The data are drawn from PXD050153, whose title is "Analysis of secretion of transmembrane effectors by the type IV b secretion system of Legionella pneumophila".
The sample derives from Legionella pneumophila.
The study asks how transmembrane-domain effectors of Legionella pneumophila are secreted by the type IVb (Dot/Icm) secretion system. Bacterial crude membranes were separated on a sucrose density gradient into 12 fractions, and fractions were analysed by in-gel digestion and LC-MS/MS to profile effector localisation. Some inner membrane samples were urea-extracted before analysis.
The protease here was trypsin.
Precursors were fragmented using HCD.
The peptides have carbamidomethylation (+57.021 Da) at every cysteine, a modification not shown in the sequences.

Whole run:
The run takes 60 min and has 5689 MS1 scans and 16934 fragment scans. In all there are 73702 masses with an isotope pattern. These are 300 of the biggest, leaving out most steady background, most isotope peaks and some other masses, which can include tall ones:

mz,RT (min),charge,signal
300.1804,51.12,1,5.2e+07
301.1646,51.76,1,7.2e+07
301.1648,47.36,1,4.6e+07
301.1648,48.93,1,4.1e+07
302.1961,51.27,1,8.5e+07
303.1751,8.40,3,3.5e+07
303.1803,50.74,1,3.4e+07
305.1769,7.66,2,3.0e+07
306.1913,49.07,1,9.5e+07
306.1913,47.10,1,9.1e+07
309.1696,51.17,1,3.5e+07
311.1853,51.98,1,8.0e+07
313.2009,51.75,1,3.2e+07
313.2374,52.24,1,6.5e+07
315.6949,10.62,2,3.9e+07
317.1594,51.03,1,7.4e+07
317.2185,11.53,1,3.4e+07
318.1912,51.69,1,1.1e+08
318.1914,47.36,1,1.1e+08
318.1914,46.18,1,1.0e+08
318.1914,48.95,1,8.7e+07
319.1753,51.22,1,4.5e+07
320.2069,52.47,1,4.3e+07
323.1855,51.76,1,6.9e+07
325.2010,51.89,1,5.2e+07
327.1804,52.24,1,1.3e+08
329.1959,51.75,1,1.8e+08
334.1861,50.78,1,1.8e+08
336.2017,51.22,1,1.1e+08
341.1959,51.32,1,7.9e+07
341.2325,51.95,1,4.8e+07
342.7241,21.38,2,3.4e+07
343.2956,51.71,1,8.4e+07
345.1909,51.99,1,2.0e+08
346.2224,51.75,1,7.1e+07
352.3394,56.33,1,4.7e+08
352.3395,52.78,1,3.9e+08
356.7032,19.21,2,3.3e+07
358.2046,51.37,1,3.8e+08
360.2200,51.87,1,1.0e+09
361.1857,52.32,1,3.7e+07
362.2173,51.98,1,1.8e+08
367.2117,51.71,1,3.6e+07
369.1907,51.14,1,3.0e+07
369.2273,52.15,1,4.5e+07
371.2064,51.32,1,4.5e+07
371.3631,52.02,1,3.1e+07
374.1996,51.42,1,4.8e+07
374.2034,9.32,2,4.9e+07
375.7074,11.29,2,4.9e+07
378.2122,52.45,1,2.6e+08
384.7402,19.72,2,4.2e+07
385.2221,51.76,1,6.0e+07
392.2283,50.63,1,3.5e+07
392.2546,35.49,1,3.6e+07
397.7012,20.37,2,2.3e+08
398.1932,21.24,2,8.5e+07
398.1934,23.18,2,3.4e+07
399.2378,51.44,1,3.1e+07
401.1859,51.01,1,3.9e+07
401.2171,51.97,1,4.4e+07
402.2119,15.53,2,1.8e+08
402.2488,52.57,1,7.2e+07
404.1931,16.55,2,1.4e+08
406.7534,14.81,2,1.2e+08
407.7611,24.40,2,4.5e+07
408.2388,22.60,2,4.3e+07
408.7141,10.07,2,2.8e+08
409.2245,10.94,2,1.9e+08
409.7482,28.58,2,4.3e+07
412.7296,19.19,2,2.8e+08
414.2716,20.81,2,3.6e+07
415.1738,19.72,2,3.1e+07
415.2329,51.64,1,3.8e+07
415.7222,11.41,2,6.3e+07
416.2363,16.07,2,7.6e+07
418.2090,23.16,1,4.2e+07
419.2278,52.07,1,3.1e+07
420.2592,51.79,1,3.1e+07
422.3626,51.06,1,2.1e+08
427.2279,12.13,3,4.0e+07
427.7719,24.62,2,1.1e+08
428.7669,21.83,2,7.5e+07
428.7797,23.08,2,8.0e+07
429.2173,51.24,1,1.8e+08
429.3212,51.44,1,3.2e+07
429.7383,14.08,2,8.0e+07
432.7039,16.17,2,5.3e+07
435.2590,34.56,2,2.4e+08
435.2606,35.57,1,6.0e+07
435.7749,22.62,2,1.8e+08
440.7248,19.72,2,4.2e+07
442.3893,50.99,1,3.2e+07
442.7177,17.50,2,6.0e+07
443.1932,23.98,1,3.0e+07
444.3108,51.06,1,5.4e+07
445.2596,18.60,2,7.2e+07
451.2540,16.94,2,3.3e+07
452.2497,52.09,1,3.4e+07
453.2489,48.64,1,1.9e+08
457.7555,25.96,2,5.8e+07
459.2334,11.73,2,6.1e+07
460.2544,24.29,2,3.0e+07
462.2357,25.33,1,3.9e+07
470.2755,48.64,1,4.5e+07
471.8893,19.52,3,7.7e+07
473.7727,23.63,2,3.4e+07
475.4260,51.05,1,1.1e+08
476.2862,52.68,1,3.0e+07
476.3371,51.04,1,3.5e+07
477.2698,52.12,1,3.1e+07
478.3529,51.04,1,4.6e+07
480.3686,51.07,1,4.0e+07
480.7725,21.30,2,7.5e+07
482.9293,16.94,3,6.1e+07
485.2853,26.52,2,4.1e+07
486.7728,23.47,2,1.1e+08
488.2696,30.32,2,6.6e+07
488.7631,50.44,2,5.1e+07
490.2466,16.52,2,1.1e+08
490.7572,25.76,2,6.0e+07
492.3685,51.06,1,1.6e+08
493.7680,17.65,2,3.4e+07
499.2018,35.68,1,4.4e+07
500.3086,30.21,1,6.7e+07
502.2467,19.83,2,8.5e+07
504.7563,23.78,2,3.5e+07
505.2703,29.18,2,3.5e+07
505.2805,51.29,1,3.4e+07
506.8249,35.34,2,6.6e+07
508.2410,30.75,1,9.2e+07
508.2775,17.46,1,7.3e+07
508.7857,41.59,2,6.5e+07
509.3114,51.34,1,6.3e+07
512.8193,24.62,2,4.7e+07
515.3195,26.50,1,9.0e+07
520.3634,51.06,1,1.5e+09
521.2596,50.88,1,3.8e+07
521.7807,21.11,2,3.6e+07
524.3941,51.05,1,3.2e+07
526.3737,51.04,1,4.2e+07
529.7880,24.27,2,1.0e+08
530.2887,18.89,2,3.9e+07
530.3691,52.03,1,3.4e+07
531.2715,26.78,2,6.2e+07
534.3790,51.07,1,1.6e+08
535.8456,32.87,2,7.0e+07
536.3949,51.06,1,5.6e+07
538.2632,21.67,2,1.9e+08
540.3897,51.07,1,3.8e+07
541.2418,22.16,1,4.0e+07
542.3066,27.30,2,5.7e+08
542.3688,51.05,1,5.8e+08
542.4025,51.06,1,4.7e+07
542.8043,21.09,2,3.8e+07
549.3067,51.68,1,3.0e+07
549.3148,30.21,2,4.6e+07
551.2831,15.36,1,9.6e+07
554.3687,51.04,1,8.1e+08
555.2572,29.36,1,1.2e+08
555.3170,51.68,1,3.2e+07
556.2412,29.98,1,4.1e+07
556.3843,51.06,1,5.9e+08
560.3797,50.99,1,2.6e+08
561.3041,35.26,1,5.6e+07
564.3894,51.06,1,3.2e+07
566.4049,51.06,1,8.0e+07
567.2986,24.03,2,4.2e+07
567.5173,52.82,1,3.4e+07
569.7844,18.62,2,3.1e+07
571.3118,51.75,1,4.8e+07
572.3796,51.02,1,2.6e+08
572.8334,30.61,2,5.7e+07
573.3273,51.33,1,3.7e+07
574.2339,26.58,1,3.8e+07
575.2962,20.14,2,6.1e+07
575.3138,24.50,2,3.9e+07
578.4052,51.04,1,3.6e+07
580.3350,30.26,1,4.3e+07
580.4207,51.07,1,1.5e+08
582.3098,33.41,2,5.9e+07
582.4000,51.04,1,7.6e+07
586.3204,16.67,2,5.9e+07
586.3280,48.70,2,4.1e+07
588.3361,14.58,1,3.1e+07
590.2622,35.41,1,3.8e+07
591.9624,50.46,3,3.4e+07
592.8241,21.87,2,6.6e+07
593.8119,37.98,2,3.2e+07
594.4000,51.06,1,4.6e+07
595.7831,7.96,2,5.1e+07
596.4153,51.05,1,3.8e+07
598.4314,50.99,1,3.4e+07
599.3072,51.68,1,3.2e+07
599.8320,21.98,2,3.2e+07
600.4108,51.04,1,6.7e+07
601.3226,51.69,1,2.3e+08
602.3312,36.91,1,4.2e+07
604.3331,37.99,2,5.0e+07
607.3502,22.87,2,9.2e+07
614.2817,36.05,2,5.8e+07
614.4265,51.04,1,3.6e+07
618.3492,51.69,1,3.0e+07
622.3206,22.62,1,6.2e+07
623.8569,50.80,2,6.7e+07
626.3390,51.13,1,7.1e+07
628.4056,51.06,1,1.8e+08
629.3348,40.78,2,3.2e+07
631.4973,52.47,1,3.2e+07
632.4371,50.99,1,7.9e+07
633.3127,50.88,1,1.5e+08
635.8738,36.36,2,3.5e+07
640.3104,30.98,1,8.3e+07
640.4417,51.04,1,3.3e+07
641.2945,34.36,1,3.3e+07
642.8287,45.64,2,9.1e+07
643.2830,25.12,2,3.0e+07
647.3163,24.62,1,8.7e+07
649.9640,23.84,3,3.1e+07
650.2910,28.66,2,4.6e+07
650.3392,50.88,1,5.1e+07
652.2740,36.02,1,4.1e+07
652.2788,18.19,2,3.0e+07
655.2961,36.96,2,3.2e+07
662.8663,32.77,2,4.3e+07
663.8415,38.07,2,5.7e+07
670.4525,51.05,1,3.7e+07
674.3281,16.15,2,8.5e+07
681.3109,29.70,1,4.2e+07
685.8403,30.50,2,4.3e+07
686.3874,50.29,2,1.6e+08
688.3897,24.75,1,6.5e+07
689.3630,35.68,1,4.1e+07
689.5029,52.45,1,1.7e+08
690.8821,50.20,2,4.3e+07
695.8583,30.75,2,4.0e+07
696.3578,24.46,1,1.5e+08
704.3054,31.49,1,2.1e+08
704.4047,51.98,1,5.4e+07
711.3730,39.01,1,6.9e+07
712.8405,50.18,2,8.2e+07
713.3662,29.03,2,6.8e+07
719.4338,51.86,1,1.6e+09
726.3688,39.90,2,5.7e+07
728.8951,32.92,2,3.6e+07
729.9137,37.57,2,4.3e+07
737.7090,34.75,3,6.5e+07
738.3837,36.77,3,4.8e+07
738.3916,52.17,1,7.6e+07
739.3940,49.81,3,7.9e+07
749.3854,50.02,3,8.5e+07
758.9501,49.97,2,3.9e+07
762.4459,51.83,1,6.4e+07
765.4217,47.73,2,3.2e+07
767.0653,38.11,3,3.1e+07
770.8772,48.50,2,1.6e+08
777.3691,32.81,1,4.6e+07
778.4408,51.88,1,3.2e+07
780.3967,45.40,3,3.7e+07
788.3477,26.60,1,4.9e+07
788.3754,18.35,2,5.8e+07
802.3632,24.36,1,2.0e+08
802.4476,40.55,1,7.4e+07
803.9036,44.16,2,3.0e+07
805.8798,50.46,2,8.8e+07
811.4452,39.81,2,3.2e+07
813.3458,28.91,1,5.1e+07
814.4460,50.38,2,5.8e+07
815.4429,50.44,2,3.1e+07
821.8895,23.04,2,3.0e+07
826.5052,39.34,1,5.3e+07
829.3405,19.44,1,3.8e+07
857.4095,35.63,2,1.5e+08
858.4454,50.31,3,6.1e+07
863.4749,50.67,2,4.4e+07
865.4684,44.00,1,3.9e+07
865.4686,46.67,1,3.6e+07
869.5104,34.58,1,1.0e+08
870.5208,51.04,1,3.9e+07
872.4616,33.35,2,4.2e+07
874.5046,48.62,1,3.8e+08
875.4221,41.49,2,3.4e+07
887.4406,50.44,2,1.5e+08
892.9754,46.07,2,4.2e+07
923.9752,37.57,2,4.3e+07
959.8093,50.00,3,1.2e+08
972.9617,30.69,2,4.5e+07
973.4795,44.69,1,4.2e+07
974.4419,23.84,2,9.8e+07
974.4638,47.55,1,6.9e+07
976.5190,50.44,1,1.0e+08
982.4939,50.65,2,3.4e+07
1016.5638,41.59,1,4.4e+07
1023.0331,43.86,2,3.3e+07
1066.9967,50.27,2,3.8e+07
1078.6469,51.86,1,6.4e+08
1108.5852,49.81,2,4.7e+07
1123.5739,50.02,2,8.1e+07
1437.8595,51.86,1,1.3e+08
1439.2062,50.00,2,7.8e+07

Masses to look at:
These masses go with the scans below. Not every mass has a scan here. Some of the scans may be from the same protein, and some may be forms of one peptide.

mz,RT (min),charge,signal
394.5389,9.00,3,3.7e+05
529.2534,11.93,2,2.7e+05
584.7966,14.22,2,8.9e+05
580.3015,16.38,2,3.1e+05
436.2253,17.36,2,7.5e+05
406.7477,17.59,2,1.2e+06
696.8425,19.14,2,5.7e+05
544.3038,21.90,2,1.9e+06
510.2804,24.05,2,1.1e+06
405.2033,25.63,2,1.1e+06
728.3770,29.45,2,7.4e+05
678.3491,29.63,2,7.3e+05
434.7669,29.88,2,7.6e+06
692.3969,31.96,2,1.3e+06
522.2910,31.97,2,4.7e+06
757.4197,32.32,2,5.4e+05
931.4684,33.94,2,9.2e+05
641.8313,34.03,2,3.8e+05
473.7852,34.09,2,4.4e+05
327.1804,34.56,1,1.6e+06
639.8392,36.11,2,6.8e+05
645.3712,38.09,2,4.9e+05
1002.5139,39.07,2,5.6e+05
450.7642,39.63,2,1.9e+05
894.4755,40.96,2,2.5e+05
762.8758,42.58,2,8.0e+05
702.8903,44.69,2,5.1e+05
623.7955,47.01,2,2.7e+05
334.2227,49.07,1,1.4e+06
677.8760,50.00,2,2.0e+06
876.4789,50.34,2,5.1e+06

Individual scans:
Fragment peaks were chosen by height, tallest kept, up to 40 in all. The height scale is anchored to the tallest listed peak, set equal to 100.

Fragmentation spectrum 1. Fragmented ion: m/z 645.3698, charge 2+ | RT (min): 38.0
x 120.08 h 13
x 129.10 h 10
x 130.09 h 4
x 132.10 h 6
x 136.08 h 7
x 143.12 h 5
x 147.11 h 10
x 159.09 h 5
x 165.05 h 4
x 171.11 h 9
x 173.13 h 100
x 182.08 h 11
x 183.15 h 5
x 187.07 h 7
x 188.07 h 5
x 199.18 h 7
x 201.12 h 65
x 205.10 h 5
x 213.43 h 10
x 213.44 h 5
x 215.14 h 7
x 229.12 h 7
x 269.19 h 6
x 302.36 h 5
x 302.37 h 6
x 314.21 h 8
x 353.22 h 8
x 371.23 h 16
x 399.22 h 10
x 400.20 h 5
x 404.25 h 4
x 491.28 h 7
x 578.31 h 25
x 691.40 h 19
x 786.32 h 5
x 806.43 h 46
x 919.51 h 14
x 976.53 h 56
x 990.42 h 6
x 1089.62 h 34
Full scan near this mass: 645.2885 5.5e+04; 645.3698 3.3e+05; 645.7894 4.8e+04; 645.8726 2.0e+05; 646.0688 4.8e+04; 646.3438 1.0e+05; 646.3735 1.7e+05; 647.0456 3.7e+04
What each peak is: 147.11: y1, 404.25: y4, 491.28: y5, 578.31: y6, 691.40: y7, 806.43: y8, 919.51: y9, 976.53: y10, 1089.62: y11, 201.12: b2, 314.21: b3, 371.23: b4, 129.10: y1-H2O, 130.09: y1-NH3, 353.22: b4-H2O, 173.13: a2, 143.12: int. LG-CO, 171.11: int. LG, 229.12: int. ID, 399.22: int. LGID
First choice: SILGIDISSSAVK (firm)

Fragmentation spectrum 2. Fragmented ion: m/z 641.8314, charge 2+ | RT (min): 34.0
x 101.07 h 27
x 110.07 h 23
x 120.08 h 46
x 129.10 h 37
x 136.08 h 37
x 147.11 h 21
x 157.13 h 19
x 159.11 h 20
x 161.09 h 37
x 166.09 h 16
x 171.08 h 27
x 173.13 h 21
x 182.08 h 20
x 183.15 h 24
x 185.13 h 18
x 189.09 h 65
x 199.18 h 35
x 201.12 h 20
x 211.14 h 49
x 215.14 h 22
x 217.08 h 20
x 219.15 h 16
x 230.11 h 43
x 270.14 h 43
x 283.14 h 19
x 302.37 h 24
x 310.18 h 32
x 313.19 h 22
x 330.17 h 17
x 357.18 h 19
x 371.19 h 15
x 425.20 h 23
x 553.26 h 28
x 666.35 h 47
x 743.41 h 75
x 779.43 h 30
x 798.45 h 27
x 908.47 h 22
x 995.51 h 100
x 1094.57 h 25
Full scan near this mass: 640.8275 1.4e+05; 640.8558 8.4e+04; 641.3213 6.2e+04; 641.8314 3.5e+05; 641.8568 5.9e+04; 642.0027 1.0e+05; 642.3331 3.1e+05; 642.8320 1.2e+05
What each peak is: 147.11: y1, 310.18: y2, 425.20: y3, 553.26: y4, 666.35: y5, 779.43: y6, 908.47: y7, 995.51: y8, 1094.57: y9, 189.09: b2, 129.10: y1-H2O, 171.08: b2-H2O, 270.14: b3-H2O, 357.18: b4-H2O, 161.09: a2, 217.08: int. SE, 330.17: int. SEI, 101.07: imm. Q, 136.08: imm. Y
First choice: TSVSEIIQDYK (firm)

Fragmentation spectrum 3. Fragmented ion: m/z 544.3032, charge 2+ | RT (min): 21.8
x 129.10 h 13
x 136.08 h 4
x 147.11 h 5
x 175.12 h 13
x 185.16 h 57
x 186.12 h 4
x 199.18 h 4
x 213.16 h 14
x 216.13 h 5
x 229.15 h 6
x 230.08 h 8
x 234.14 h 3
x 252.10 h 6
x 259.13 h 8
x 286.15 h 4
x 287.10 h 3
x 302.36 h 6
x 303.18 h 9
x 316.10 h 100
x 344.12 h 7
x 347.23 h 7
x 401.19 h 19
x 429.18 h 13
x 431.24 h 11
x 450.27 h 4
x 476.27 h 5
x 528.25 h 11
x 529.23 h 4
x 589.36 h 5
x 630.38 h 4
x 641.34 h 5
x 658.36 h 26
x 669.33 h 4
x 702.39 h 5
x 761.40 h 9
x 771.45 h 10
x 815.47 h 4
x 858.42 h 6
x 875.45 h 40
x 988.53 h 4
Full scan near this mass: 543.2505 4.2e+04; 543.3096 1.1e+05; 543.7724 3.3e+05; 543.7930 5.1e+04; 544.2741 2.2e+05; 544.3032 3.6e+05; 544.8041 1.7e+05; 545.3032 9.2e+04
What each peak is: 147.11: y1, 234.14: y2, 347.23: y3, 476.27: y4, 589.36: y5, 761.40: y7, 875.45: y8, 988.53: y9, 213.16: b2, 129.10: y1-H2O, 216.13: y2-H2O, 858.42: y8-NH3, 185.16: a2, 287.10: int. NGD
First choice: VINGDIELSK (firm)

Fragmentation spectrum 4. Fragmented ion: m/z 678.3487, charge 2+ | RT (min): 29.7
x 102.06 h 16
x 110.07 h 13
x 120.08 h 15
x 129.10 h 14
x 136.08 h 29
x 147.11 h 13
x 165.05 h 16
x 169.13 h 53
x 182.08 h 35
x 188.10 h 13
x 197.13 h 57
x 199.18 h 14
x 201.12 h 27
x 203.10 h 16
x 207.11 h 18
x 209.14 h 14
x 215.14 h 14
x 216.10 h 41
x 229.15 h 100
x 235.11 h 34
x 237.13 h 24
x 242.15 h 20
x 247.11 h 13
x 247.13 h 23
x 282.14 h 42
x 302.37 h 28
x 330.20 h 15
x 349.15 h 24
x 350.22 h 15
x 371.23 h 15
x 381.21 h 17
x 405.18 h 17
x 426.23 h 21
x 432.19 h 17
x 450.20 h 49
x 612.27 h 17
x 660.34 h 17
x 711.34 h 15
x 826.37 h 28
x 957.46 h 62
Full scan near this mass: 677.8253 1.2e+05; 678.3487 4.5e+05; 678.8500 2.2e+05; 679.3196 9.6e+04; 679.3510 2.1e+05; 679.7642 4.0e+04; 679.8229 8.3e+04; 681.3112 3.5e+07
What each peak is: nothing assigned
First choice: unknown

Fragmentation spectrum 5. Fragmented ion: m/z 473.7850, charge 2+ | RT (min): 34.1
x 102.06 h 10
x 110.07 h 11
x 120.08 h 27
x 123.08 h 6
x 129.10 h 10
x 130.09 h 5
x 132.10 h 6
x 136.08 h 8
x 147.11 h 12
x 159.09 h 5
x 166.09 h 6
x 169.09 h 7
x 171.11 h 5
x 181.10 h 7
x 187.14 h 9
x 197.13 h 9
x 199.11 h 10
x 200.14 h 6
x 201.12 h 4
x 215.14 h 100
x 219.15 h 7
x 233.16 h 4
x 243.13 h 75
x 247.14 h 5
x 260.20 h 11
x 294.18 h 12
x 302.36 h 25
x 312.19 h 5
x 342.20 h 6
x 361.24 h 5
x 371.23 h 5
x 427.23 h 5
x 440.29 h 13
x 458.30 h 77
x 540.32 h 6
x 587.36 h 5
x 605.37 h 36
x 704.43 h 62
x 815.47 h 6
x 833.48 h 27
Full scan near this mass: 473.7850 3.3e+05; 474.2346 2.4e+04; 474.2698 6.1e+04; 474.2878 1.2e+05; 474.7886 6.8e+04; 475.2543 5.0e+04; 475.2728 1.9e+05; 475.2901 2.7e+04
What each peak is: 147.11: y1, 260.20: y2, 361.24: y3, 458.30: y4, 605.37: y5, 704.43: y6, 833.48: y7, 243.13: b2, 342.20: b3, 129.10: y1-H2O, 130.09: y1-NH3, 440.29: y4-H2O, 587.36: y5-H2O, 294.18: y5-H2O 2+, 815.47: y7-H2O, 215.14: a2, 171.11: int. PT-CO, 181.10: int. PT-H2O, 199.11: int. PT, 219.15: int. VF-CO, 247.14: int. VF, 312.19: int. PTI, 102.06: imm. E, 120.08: imm. F
First choice: LEVFPTIK (firm)

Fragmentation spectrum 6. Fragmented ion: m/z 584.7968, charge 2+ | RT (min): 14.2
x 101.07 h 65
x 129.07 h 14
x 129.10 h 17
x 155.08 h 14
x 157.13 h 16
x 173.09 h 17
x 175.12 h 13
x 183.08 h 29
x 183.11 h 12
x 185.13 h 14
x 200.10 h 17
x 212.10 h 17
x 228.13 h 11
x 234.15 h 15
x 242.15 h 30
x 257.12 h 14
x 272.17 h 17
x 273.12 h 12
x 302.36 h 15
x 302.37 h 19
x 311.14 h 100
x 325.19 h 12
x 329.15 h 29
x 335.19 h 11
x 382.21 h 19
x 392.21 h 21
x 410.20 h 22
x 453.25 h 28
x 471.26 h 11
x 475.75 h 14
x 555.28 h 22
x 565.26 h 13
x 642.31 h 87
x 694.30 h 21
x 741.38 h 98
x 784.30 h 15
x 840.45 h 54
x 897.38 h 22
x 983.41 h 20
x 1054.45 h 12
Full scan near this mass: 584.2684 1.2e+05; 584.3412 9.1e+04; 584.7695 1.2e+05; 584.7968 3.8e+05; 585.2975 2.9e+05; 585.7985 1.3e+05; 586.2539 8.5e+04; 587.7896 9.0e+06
What each peak is: 234.15: y2, 335.19: y3, 392.21: y4, 555.28: y5, 642.31: y6, 741.38: y7, 840.45: y8, 329.15: b3, 129.10: y1-H2O, 475.75: y9-H2O 2+, 183.08: b2-H2O, 311.14: b3-H2O, 410.20: b4-H2O, 173.09: a2, 200.10: int. AQ, 228.13: int. QV, 101.07: imm. Q
First choice: EAQVVSYGTSK (firm)

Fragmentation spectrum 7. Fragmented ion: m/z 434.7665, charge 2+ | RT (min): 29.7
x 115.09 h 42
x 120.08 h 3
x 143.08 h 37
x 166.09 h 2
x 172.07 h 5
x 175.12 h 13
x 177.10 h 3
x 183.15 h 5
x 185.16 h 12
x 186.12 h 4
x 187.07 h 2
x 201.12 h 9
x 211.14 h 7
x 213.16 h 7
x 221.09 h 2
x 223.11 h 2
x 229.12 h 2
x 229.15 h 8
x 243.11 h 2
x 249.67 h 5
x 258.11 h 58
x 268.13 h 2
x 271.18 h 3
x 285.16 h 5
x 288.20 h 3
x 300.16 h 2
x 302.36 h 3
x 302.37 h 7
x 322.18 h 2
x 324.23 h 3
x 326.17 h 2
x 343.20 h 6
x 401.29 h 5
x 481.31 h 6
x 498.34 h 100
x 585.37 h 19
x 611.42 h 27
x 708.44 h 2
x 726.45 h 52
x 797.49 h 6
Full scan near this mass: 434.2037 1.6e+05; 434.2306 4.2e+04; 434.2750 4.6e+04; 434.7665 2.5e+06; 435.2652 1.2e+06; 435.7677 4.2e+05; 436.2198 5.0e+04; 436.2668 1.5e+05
What each peak is: 175.12: y1, 288.20: y2, 401.29: y3, 498.34: y4, 249.67: y4 2+, 611.42: y5, 726.45: y6, 797.49: y7, 143.08: b2, 258.11: b3, 271.18: y2-NH3, 481.31: y4-NH3, 708.44: y6-H2O, 115.09: a2, 183.15: int. LP-CO, 187.07: int. AD, 201.12: int. DL-CO, 211.14: int. LP, 229.12: int. DL, 300.16: int. ADL, 324.23: int. LPL, 326.17: int. DLP
First choice: AADLPLIR (firm)

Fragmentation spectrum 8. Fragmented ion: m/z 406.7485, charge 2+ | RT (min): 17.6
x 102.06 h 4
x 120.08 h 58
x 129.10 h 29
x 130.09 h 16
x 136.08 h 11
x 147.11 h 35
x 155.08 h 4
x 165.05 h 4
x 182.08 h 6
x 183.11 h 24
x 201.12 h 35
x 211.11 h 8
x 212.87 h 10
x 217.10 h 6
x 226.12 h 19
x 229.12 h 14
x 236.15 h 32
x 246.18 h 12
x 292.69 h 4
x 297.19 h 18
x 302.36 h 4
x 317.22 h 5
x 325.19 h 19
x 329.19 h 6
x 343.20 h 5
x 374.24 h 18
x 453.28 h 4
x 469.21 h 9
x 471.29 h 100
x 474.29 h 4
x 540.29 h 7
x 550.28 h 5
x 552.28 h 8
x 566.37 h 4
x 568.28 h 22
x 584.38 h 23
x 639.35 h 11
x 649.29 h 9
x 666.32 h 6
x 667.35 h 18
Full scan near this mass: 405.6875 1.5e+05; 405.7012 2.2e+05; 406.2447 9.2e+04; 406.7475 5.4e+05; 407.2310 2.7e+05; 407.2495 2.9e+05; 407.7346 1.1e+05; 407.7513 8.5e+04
What each peak is: 147.11: y1, 246.18: y2, 317.22: y3, 374.24: y4, 471.29: y5, 236.15: y5 2+, 584.38: y6, 292.69: y6 2+, 229.12: b2, 129.10: y1-H2O, 130.09: y1-NH3, 211.11: b2-H2O, 102.06: a1, 201.12: a2, 155.08: int. PG, 226.12: int. PGA, 325.19: int. PGAV
First choice: EVLPGAVK (firm)

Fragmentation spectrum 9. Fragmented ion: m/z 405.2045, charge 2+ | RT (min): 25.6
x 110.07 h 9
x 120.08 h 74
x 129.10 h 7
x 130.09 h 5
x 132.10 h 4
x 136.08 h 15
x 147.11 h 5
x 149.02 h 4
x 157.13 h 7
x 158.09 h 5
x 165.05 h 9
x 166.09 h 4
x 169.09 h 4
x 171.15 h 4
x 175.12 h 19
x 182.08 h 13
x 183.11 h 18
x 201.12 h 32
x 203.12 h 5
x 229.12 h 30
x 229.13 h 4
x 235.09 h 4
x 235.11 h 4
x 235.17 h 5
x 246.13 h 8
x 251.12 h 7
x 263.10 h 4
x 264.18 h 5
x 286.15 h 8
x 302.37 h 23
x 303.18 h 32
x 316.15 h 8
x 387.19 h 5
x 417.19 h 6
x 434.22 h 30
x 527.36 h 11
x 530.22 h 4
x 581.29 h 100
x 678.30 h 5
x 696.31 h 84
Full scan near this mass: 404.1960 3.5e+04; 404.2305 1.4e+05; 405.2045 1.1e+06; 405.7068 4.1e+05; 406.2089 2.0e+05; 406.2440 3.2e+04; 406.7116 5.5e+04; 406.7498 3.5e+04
What each peak is: 175.12: y1, 303.18: y3, 434.22: y4, 581.29: y5, 696.31: y6, 229.12: b2, 158.09: y1-NH3, 229.13: y2-NH3, 286.15: y3-NH3, 417.19: y4-NH3, 678.30: y6-H2O, 201.12: a2, 235.11: int. DF-CO, 263.10: int. DF, 120.08: imm. F
First choice: IDFMGAR (firm)

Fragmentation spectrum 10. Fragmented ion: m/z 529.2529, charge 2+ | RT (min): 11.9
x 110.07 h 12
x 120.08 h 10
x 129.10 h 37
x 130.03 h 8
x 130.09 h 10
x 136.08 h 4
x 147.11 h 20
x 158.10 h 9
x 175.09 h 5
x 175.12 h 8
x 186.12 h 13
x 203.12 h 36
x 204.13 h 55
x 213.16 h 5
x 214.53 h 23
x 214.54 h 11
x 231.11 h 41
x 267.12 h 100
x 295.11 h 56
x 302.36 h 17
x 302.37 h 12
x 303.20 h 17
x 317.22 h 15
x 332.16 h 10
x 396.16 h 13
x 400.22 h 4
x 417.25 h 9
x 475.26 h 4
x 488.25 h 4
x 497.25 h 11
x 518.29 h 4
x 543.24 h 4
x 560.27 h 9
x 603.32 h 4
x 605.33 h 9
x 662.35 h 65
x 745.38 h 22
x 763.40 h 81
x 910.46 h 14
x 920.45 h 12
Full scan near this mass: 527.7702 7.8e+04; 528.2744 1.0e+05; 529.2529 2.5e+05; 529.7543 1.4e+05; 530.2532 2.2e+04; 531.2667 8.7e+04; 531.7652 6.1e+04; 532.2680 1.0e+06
What each peak is: 147.11: y1, 204.13: y2, 303.20: y3, 417.25: y4, 518.29: y5, 605.33: y6, 662.35: y7, 763.40: y8, 910.46: y9, 295.11: b2, 396.16: b3, 129.10: y1-H2O, 130.09: y1-NH3, 186.12: y2-H2O, 400.22: y4-NH3, 745.38: y8-H2O, 231.11: b2-CH4SO, 332.16: b3-CH4SO, 267.12: a2, 497.25: precursor-CH4SO 2+, 120.08: imm. F
First choice: M(ox)FTGSTNVGK (firm)

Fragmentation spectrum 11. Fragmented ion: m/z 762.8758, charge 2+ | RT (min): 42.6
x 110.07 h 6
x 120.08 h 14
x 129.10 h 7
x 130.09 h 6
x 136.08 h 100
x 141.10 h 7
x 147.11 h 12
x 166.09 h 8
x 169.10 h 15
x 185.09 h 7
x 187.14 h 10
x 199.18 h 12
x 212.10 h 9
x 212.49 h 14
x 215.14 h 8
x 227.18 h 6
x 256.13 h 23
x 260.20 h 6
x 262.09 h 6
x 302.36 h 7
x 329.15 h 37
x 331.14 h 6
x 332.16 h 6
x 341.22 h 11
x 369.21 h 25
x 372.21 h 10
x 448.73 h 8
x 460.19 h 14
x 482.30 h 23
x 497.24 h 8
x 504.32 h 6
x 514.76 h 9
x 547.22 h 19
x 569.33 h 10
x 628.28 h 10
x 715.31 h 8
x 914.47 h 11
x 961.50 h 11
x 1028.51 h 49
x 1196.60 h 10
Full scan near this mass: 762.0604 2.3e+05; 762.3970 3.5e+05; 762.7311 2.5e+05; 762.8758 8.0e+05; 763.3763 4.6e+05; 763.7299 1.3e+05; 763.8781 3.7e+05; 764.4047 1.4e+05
What each peak is: 166.09: y1, 329.15: y2, 497.24: y4, 185.09: b2, 256.13: b3, 369.21: b4, 482.30: b5, 569.33: b6, 914.47: b9, 1028.51: b10, 1196.60: b12, 341.22: a4, 141.10: int. PA-CO, 169.10: int. PA, 199.18: int. IL-CO, 212.10: int. NP, 227.18: int. IL, 262.09: int. M(ox)N, 332.16: int. PAY, 460.19: int. PTM(ox)N, 628.28: int. PTM(ox)NPA, 120.08: imm. F, 136.08: imm. Y
First choice: SPAILSPTM(ox)NPAYF (fair); or SPAIISPTM(ox)NPAYF (speculative)
These differ only by I and L, which have the same mass.

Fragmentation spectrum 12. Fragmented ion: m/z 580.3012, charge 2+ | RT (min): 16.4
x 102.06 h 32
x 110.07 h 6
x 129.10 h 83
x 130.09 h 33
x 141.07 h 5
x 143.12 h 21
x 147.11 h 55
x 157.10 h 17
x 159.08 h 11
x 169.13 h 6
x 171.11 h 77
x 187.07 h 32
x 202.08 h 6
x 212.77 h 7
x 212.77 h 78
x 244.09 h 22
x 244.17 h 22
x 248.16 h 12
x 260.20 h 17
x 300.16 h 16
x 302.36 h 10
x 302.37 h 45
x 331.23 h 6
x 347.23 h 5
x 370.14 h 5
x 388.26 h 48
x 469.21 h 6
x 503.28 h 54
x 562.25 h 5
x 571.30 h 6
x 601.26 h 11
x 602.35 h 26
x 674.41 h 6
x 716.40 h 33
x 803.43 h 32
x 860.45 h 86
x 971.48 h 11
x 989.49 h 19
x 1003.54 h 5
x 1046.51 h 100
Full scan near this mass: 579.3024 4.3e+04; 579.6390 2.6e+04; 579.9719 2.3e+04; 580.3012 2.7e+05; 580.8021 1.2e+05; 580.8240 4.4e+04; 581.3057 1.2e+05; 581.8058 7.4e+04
What each peak is: 147.11: y1, 260.20: y2, 331.23: y3, 388.26: y4, 503.28: y5, 602.35: y6, 716.40: y7, 803.43: y8, 860.45: y9, 989.49: y10, 1046.51: y11, 171.11: b2, 300.16: b3, 129.10: y1-H2O, 130.09: y1-NH3, 971.48: y10-H2O, 143.12: a2, 571.30: precursor-H2O 2+, 159.08: int. GE-CO, 187.07: int. GE, 202.08: int. SN, 244.09: int. GEG, 102.06: imm. E
First choice: LGEGSNVDGAIK (firm)

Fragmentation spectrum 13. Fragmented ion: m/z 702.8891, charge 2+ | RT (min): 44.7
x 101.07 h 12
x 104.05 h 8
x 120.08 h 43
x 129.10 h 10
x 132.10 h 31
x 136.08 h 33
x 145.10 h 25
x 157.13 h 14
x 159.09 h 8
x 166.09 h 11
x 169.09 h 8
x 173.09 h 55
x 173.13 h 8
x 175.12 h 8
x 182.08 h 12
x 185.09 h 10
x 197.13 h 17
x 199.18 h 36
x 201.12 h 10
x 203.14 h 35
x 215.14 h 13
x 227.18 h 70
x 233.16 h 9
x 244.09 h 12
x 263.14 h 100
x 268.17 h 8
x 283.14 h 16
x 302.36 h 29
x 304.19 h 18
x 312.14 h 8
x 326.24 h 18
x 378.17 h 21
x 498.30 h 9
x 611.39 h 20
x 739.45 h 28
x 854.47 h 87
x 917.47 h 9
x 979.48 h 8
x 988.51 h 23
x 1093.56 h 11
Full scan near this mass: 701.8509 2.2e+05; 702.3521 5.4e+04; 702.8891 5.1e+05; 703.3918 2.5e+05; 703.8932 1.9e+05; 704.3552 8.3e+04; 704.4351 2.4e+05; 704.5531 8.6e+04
What each peak is: nothing assigned
First choice: unknown

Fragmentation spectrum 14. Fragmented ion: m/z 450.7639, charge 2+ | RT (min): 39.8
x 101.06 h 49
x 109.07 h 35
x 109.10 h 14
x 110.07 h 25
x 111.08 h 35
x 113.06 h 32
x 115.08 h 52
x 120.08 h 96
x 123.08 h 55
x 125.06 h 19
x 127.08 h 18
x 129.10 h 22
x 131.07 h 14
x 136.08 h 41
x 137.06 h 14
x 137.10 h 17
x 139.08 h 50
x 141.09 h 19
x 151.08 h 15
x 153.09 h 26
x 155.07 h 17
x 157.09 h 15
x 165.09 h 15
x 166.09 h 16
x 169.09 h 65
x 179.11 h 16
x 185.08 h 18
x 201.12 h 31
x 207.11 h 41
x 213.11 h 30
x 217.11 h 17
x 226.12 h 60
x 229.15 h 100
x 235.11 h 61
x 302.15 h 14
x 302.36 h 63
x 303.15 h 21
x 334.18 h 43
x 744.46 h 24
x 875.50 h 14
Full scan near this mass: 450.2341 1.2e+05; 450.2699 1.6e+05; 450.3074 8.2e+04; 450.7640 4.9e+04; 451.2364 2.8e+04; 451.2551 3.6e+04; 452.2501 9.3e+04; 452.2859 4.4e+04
What each peak is: nothing assigned
First choice: no peptide assigned

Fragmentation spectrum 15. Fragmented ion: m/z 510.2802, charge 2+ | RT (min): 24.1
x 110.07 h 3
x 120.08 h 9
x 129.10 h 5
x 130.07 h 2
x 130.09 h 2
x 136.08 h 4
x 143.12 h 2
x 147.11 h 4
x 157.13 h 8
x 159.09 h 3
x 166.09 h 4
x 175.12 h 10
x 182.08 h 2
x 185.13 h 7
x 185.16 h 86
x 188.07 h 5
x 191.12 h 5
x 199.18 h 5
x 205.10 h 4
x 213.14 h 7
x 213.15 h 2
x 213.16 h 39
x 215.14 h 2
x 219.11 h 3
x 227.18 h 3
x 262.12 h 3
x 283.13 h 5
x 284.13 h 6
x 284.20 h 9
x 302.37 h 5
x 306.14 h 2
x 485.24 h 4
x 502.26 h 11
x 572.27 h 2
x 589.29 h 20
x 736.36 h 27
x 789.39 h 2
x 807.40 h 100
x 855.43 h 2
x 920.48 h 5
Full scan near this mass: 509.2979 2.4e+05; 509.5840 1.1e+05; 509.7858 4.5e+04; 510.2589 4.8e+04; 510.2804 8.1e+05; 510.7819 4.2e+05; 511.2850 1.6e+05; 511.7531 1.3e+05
What each peak is: 175.12: y1, 502.26: y4, 589.29: y5, 736.36: y6, 807.40: y7, 920.48: y8, 213.16: b2, 284.20: b3, 485.24: y4-NH3, 572.27: y5-NH3, 789.39: y7-H2O, 185.16: a2, 157.13: int. IA-CO, 185.13: int. IA, 191.12: int. AF-CO, 219.11: int. AF, 306.14: int. AFS, 120.08: imm. F
First choice: VIAFSPTER (firm)

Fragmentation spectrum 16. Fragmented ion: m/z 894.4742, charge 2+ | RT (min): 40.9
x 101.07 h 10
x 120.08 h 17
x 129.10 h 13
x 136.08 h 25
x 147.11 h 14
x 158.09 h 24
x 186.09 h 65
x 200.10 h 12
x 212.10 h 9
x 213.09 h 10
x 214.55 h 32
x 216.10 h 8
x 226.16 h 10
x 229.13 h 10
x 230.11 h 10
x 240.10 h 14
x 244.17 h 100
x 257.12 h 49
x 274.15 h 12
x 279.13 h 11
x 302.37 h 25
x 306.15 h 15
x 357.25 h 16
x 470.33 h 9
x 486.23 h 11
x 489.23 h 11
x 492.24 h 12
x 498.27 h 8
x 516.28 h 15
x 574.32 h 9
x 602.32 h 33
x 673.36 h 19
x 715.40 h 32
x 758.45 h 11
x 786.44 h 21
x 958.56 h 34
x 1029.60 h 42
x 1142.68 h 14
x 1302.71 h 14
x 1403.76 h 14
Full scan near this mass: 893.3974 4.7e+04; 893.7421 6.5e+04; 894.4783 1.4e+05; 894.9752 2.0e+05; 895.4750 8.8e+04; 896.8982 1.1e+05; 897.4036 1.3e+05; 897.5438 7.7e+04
What each peak is: 147.11: y1, 244.17: y2, 357.25: y3, 470.33: y4, 958.56: y8, 1029.60: y9, 1142.68: y10, 1302.71: y11, 1403.76: y12, 186.09: b2, 257.12: b3, 486.23: b5, 129.10: y1-H2O, 226.16: y2-H2O, 240.10: b3-NH3, 158.09: a2, 229.13: a3, 200.10: int. AQ, 212.10: int. QT-H2O, 213.09: int. PD, 230.11: int. QT, 489.23: int. PDYL, 602.32: int. PDYLL, 715.40: int. PDYLLI, 101.07: imm. Q, 136.08: imm. Y
First choice: NAAQTCIAPDYLLIPK (firm)

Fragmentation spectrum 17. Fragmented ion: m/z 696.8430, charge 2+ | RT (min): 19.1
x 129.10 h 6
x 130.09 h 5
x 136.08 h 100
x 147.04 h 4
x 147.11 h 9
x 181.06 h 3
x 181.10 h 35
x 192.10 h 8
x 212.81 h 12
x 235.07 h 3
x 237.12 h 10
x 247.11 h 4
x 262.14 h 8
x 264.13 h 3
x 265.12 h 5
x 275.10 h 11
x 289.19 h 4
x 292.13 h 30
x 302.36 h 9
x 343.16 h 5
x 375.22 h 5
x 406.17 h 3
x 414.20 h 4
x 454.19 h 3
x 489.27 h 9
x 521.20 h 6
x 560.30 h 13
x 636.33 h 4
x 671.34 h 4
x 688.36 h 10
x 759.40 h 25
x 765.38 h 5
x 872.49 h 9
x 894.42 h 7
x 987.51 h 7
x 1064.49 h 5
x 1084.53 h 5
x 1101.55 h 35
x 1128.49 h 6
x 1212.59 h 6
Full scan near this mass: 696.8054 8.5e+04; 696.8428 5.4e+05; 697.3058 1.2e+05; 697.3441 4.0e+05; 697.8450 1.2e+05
What each peak is: 147.11: y1, 262.14: y2, 375.22: y3, 489.27: y4, 560.30: y5, 688.36: y6, 759.40: y7, 872.49: y8, 987.51: y9, 1101.55: y10, 292.13: b2, 406.17: b3, 521.20: b4, 129.10: y1-H2O, 130.09: y1-NH3, 671.34: y6-NH3, 1084.53: y10-NH3, 1212.59: y11-NH3, 275.10: b2-NH3, 264.13: a2, 343.16: int. NDL, 414.20: int. NDLA, 136.08: imm. Y
First choice: YQNDLAQANIDK (firm)

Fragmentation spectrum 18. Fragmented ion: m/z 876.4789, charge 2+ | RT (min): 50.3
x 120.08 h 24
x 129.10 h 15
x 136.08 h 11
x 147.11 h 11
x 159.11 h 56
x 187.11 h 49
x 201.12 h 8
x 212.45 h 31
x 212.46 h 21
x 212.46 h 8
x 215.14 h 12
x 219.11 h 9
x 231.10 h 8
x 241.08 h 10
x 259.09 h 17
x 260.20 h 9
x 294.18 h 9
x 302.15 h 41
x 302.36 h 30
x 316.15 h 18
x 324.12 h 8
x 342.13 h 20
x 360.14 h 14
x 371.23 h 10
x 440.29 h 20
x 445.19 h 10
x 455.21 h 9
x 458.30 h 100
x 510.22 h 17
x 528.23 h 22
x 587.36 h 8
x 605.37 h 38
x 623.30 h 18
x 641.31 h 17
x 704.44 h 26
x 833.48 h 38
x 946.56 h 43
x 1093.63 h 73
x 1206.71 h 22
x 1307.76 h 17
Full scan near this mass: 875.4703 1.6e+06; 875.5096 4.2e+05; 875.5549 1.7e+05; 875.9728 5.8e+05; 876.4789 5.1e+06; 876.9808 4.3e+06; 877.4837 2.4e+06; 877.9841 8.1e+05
Compared with scan 5, the neutral mass is about 805.39 Da heavier. Recurring here: scan 5's y1, y2, y4, y5, y6 and y7.
What each peak is: 147.11: y1, 260.20: y2, 458.30: y4, 605.37: y5, 704.44: y6, 833.48: y7, 946.56: y8, 1093.63: y9, 1206.71: y10, 1307.76: y11, 187.11: b2, 316.15: b3, 445.19: b4, 129.10: y1-H2O, 440.29: y4-H2O, 587.36: y5-H2O, 528.23: b5-H2O, 641.31: b6-H2O, 159.11: a2, 215.14: int. TL, 231.10: int. ET, 241.08: int. EE-H2O, 259.09: int. EE, 342.13: int. EET-H2O, 360.14: int. EET, 120.08: imm. F
First choice: SVEETLFLEVFPTIK (firm)

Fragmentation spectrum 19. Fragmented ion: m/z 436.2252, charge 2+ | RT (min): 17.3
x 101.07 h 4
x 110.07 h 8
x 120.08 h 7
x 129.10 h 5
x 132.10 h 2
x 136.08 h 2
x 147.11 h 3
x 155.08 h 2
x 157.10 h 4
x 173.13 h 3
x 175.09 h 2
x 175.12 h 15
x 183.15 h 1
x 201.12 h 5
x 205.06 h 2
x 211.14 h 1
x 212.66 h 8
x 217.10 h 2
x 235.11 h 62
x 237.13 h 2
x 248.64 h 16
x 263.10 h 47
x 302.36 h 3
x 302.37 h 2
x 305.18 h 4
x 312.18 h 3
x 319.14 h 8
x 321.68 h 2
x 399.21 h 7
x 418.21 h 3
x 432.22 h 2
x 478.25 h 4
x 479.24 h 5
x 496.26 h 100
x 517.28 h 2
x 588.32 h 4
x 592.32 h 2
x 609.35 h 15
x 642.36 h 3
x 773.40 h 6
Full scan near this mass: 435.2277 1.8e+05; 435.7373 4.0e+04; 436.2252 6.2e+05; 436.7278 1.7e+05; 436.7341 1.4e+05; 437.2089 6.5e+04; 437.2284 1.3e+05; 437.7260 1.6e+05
What each peak is: 175.12: y1, 312.18: y2, 399.21: y3, 496.26: y4, 248.64: y4 2+, 609.35: y5, 305.18: y5 2+, 263.10: b2, 478.25: y4-H2O, 479.24: y4-NH3, 592.32: y5-NH3, 235.11: a2, 183.15: int. LP-CO, 211.14: int. LP, 110.07: imm. H, 120.08: imm. F
First choice: DFLPSHR (firm)

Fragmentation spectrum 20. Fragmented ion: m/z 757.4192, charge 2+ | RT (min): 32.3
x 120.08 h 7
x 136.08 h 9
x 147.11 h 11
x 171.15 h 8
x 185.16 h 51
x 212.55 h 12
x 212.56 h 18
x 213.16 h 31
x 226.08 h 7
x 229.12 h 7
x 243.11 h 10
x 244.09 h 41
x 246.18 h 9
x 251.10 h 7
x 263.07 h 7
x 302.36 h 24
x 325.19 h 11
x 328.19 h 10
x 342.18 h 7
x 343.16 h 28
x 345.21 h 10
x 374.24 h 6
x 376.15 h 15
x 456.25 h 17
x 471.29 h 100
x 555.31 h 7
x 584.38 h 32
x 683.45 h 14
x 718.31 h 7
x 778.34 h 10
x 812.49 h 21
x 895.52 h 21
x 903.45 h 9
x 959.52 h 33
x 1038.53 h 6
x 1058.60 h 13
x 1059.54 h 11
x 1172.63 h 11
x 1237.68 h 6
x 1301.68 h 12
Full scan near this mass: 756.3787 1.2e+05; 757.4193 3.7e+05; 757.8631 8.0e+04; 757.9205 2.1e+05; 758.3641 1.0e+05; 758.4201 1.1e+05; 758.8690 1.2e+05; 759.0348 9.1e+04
Against scan 8, this peptide measures about 701.34 Da heavier. Shared peaks include that scan's y1, y2, y4, y5 and y6.
What each peak is: 147.11: y1, 246.18: y2, 374.24: y4, 471.29: y5, 584.38: y6, 683.45: y7, 812.49: y8, 959.52: y9, 1058.60: y10, 1301.68: y12, 213.16: b2, 328.19: b3, 456.25: b4, 555.31: b5, 895.52: y9-CH4SO, 1237.68: y12-CH4SO, 185.16: a2, 229.12: int. EV, 244.09: int. DQ, 325.19: int. PGAV, 343.16: int. VDQ, 376.15: int. VM(ox)E
First choice: LVDQVM(ox)EVLPGAVK (firm)

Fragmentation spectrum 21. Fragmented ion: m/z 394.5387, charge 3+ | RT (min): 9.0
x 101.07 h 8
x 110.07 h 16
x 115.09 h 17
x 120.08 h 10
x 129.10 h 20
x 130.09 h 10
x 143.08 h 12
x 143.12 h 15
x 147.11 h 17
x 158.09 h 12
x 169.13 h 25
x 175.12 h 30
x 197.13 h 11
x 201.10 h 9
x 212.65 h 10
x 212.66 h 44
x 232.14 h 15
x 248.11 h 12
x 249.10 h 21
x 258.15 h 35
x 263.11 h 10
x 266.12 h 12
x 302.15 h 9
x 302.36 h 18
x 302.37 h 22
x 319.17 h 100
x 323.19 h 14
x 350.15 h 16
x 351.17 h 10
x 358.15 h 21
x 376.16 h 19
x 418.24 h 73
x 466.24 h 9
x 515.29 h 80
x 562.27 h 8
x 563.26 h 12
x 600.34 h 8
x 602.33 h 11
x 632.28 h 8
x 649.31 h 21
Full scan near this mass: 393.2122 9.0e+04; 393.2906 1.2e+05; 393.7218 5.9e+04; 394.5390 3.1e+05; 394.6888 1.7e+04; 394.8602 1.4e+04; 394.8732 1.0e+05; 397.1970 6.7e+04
What each peak is: 175.12: y1, 232.14: y2, 319.17: y3, 418.24: y4, 515.29: y5, 258.15: y5 2+, 602.33: y6, 266.12: b2, 466.24: b4, 158.09: y1-NH3, 302.15: y3-NH3, 248.11: b2-H2O, 249.10: b2-NH3, 350.15: b3-NH3, 562.27: b5-H2O, 563.26: b5-NH3, 649.31: b6-H2O, 101.07: a1, 169.13: int. PV-CO, 197.13: int. PV, 110.07: imm. H
First choice: QHTVNSPVSGR (firm)

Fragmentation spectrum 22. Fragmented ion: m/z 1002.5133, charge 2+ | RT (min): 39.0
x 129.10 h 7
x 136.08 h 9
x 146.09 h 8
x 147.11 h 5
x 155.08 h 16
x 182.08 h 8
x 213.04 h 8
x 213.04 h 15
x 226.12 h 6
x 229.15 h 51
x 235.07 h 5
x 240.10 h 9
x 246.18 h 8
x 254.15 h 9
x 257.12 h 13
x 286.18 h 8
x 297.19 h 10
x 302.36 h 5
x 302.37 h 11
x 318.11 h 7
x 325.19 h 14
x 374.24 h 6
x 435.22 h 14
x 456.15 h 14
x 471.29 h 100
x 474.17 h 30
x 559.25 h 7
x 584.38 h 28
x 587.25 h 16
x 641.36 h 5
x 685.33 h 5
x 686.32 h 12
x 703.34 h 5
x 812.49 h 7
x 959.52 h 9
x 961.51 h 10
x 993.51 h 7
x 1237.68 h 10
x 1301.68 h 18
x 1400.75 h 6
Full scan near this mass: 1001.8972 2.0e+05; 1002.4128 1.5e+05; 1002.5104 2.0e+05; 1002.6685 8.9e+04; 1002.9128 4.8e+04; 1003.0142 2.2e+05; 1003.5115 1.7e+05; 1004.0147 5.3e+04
Compared with scan 20, the neutral mass is about 490.19 Da heavier. Recurring here: scan 20's y1, y2, y4, y5, y6, y8, y9 and y12. Shifted by that mass: scan 20's b2 to 703.34 (b6 here).
What each peak is: 147.11: y1, 246.18: y2, 374.24: y4, 471.29: y5, 584.38: y6, 812.49: y8, 959.52: y9, 1301.68: y12, 1400.75: y13, 257.12: b2, 703.34: b6, 129.10: y1-H2O, 229.15: y2-NH3, 1237.68: y12-CH4SO, 240.10: b2-NH3, 474.17: b4-NH3, 587.25: b5-NH3, 685.33: b6-H2O, 686.32: b6-NH3, 993.51: precursor-H2O 2+, 155.08: int. PG, 226.12: int. PGA, 235.07: int. SM(ox), 325.19: int. PGAV
First choice: QQSM(ox)LVDQVM(ox)EVLPGAVK (firm)

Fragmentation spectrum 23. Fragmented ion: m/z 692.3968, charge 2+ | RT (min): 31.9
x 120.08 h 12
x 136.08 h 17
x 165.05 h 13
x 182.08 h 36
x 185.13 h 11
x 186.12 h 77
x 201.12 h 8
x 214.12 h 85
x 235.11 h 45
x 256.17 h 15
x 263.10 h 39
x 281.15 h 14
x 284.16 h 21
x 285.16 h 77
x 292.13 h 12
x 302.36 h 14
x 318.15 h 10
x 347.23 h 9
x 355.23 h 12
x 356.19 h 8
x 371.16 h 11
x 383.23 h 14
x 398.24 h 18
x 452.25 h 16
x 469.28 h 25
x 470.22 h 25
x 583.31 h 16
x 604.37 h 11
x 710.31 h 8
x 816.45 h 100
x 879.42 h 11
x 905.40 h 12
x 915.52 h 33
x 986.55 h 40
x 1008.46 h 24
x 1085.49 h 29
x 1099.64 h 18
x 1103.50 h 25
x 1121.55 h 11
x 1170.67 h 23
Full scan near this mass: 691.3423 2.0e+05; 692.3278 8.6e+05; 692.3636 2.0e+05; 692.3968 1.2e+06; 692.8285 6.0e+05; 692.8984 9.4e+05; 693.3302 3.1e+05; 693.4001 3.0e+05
What each peak is: 347.23: y3, 604.37: y6, 816.45: y8, 915.52: y9, 986.55: y10, 1099.64: y11, 1170.67: y12, 214.12: b2, 285.16: b3, 398.24: b4, 469.28: b5, 452.25: b5-NH3, 186.12: a2, 185.13: int. AL, 201.12: int. IS, 256.17: int. ALA, 355.23: int. VALA, 371.16: int. PDSA, 470.22: int. PDSAV, 583.31: int. PDSAVI
First choice: NVALAVPDSAVISK (firm)

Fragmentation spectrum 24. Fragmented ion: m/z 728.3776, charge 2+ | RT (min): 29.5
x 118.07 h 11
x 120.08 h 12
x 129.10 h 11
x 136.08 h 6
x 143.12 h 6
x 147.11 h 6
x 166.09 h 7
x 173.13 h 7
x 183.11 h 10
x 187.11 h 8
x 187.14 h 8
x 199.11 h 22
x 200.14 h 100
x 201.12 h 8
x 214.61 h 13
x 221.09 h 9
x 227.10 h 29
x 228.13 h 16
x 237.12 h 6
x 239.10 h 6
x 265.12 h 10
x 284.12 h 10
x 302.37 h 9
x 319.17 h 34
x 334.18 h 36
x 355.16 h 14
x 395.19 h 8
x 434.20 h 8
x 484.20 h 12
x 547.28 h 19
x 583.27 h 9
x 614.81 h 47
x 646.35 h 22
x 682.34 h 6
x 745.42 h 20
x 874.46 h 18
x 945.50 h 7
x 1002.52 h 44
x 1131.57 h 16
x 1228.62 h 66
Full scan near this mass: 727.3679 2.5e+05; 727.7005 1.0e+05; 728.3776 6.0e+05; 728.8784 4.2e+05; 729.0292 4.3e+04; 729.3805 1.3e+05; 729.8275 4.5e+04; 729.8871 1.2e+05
What each peak is: 319.17: y3, 434.20: y4, 547.28: y5, 646.35: y6, 745.42: y7, 874.46: y8, 945.50: y9, 1002.52: y10, 1131.57: y11, 1228.62: y12, 614.81: y12 2+, 228.13: b2, 200.14: a2, 199.11: int. PE-CO, 227.10: int. PE, 284.12: int. PEG, 355.16: int. PEGA, 484.20: int. PEGAE, 583.27: int. PEGAEV
First choice: NIPEGAEVVIDGSR (firm)

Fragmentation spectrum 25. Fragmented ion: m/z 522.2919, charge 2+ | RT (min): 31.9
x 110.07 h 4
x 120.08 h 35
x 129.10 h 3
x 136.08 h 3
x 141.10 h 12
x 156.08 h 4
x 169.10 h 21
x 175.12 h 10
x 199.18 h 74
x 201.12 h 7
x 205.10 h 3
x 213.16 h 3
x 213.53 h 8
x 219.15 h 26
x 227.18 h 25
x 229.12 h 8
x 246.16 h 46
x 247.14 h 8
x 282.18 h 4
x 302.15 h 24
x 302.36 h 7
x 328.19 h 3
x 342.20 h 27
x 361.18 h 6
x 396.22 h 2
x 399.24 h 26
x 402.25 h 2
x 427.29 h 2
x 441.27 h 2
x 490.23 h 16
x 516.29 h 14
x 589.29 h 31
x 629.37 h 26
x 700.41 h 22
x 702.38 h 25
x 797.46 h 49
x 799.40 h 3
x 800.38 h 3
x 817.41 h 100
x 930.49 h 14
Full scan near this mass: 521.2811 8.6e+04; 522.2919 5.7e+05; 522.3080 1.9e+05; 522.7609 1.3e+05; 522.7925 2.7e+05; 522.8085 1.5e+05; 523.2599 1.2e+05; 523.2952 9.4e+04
What each peak is: 175.12: y1, 246.16: y2, 361.18: y3, 490.23: y4, 589.29: y5, 702.38: y6, 817.41: y7, 930.49: y8, 227.18: b2, 342.20: b3, 799.40: y7-H2O, 800.38: y7-NH3, 199.18: a2, 201.12: int. LD-CO, 213.16: int. LV, 229.12: int. LD, 328.19: int. DLV, 441.27: int. LDLV
First choice: LLDLVEDAR (firm)

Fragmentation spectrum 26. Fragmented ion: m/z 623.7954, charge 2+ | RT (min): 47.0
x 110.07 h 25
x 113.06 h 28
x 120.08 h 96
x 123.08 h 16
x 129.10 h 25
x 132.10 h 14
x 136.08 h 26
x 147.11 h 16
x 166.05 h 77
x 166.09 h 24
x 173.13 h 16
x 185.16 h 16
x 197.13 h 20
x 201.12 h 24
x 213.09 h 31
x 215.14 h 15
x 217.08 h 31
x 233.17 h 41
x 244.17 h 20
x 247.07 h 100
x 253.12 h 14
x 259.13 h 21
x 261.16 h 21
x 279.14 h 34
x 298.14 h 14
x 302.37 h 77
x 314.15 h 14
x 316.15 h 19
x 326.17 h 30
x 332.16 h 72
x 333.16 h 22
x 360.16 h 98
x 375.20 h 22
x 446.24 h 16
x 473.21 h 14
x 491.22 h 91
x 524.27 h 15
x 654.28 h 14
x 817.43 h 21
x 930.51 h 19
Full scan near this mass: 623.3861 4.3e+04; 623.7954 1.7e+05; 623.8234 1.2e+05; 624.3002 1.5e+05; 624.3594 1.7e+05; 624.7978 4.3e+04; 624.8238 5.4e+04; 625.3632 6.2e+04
What each peak is: 166.05: y1, 279.14: y2, 491.22: y4, 654.28: y5, 261.16: b2, 375.20: b3, 446.24: b4, 215.14: y2-CH4SO, 473.21: y4-H2O, 233.17: a2, 326.17: int. PDL, 333.16: int. NAF, 120.08: imm. F, 136.08: imm. Y
First choice: FINAFYPDLM(ox) (firm)

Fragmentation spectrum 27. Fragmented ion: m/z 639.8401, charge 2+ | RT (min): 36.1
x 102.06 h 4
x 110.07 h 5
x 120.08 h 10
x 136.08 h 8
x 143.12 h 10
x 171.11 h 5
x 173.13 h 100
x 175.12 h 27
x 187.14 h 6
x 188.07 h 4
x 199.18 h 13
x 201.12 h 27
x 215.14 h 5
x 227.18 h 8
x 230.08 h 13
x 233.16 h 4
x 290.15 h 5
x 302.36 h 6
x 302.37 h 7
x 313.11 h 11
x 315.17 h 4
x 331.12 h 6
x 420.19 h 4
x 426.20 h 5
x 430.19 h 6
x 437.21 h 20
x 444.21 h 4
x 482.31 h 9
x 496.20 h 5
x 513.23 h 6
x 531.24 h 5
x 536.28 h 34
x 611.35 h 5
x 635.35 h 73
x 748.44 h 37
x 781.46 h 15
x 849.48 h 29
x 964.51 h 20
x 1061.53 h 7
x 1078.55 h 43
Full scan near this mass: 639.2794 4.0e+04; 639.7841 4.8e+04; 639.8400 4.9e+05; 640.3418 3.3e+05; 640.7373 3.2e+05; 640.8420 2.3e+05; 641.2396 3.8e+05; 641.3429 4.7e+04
What each peak is: 175.12: y1, 290.15: y2, 437.21: y3, 536.28: y4, 635.35: y5, 748.44: y6, 849.48: y7, 964.51: y8, 1078.55: y9, 201.12: b2, 315.17: b3, 430.19: b4, 531.24: b5, 420.19: y3-NH3, 1061.53: y9-NH3, 513.23: b5-H2O, 173.13: a2, 187.14: int. TI-CO, 215.14: int. TI, 230.08: int. ND, 313.11: int. NDT-H2O, 331.12: int. NDT, 444.21: int. LNDT, 120.08: imm. F
First choice: SLNDTIVVFDR (firm)

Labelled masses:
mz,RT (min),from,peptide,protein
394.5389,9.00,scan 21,QHTVNSPVSGR,cvaA
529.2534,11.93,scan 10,M(ox)FTGSTNVGK,Aldehyde dehydrogenase (A0AAN5SZN5)
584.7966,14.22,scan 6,EAQVVSYGTSK,secF
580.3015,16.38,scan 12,LGEGSNVDGAIK,Efflux transporter outer membrane subunit (A0AAN5PG54)
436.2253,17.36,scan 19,DFLPSHR,secF
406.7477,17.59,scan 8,EVLPGAVK,secF
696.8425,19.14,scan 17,YQNDLAQANIDK,cvaA
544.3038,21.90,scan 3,VINGDIELSK,Aldehyde dehydrogenase (A0AAN5SZN5)
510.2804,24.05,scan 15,VIAFSPTER,cvaA
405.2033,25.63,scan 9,IDFMGAR,secF
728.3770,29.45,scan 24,NIPEGAEVVIDGSR,SulP family inorganic anion transporter (A0AAN5PIU5)
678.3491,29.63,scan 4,unknown,-
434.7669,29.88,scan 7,AADLPLIR,secF
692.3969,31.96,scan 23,NVALAVPDSAVISK,pilM
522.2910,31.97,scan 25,LLDLVEDAR,Aldehyde dehydrogenase (A0AAN5SZN5)
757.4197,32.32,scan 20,LVDQVM(ox)EVLPGAVK,secF
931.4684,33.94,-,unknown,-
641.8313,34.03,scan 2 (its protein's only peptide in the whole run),TSVSEIIQDYK,Uncharacterized protein (A0A2S6F1S8) (rests on one peptide)
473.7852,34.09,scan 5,LEVFPTIK,Aldehyde dehydrogenase (A0AAN5SZN5)
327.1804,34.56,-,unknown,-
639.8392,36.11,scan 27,SLNDTIVVFDR,secF
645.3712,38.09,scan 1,SILGIDISSSAVK,pilM
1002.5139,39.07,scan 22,QQSM(ox)LVDQVM(ox)EVLPGAVK,secF
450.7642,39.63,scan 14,unknown,-
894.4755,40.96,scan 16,NAAQTCIAPDYLLIPK,Aldehyde dehydrogenase (A0AAN5SZN5)
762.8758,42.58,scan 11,SPAILSPTM(ox)NPAYF (I or L uncertain),Aldehyde dehydrogenase (A0AAN5SZN5)
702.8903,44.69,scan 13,unknown,-
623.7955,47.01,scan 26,FINAFYPDLM(ox),Aldehyde dehydrogenase (A0AAN5SZN5)
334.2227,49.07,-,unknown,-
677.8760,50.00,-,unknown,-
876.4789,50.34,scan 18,SVEETLFLEVFPTIK,Aldehyde dehydrogenase (A0AAN5SZN5)

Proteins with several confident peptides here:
- Scans 1 and 23: 2 peptides of Type IV pilus assembly protein PilM (pilM, A0A4T1VG56). These scans cover residues 11-23 and 77-90 of its 354 residues.
- Scans 3, 5, 10, 11, 16, 18, 25 and 26: 8 peptides of Aldehyde dehydrogenase (JBJ86_01755, A0AAN5SZN5). These scans cover residues 55-69, 165-174, 185-194, 215-228, 238-253, 266-275 and 292-300 of its 467 residues.
- Scans 6, 7, 8, 9, 19, 20, 22 and 27: 8 peptides of Protein-export membrane protein SecF (secF, Q5ZU08). These scans cover residues 10-16, 58-65, 75-85, 98-115, 197-207 and 292-298 of its 305 residues.
- Scans 15, 17 and 21: 3 peptides of HlyD family efflux transporter periplasmic adaptor subunit (cvaA, A0A378K471). These scans cover residues 48-67 and 151-162 of its 328 residues.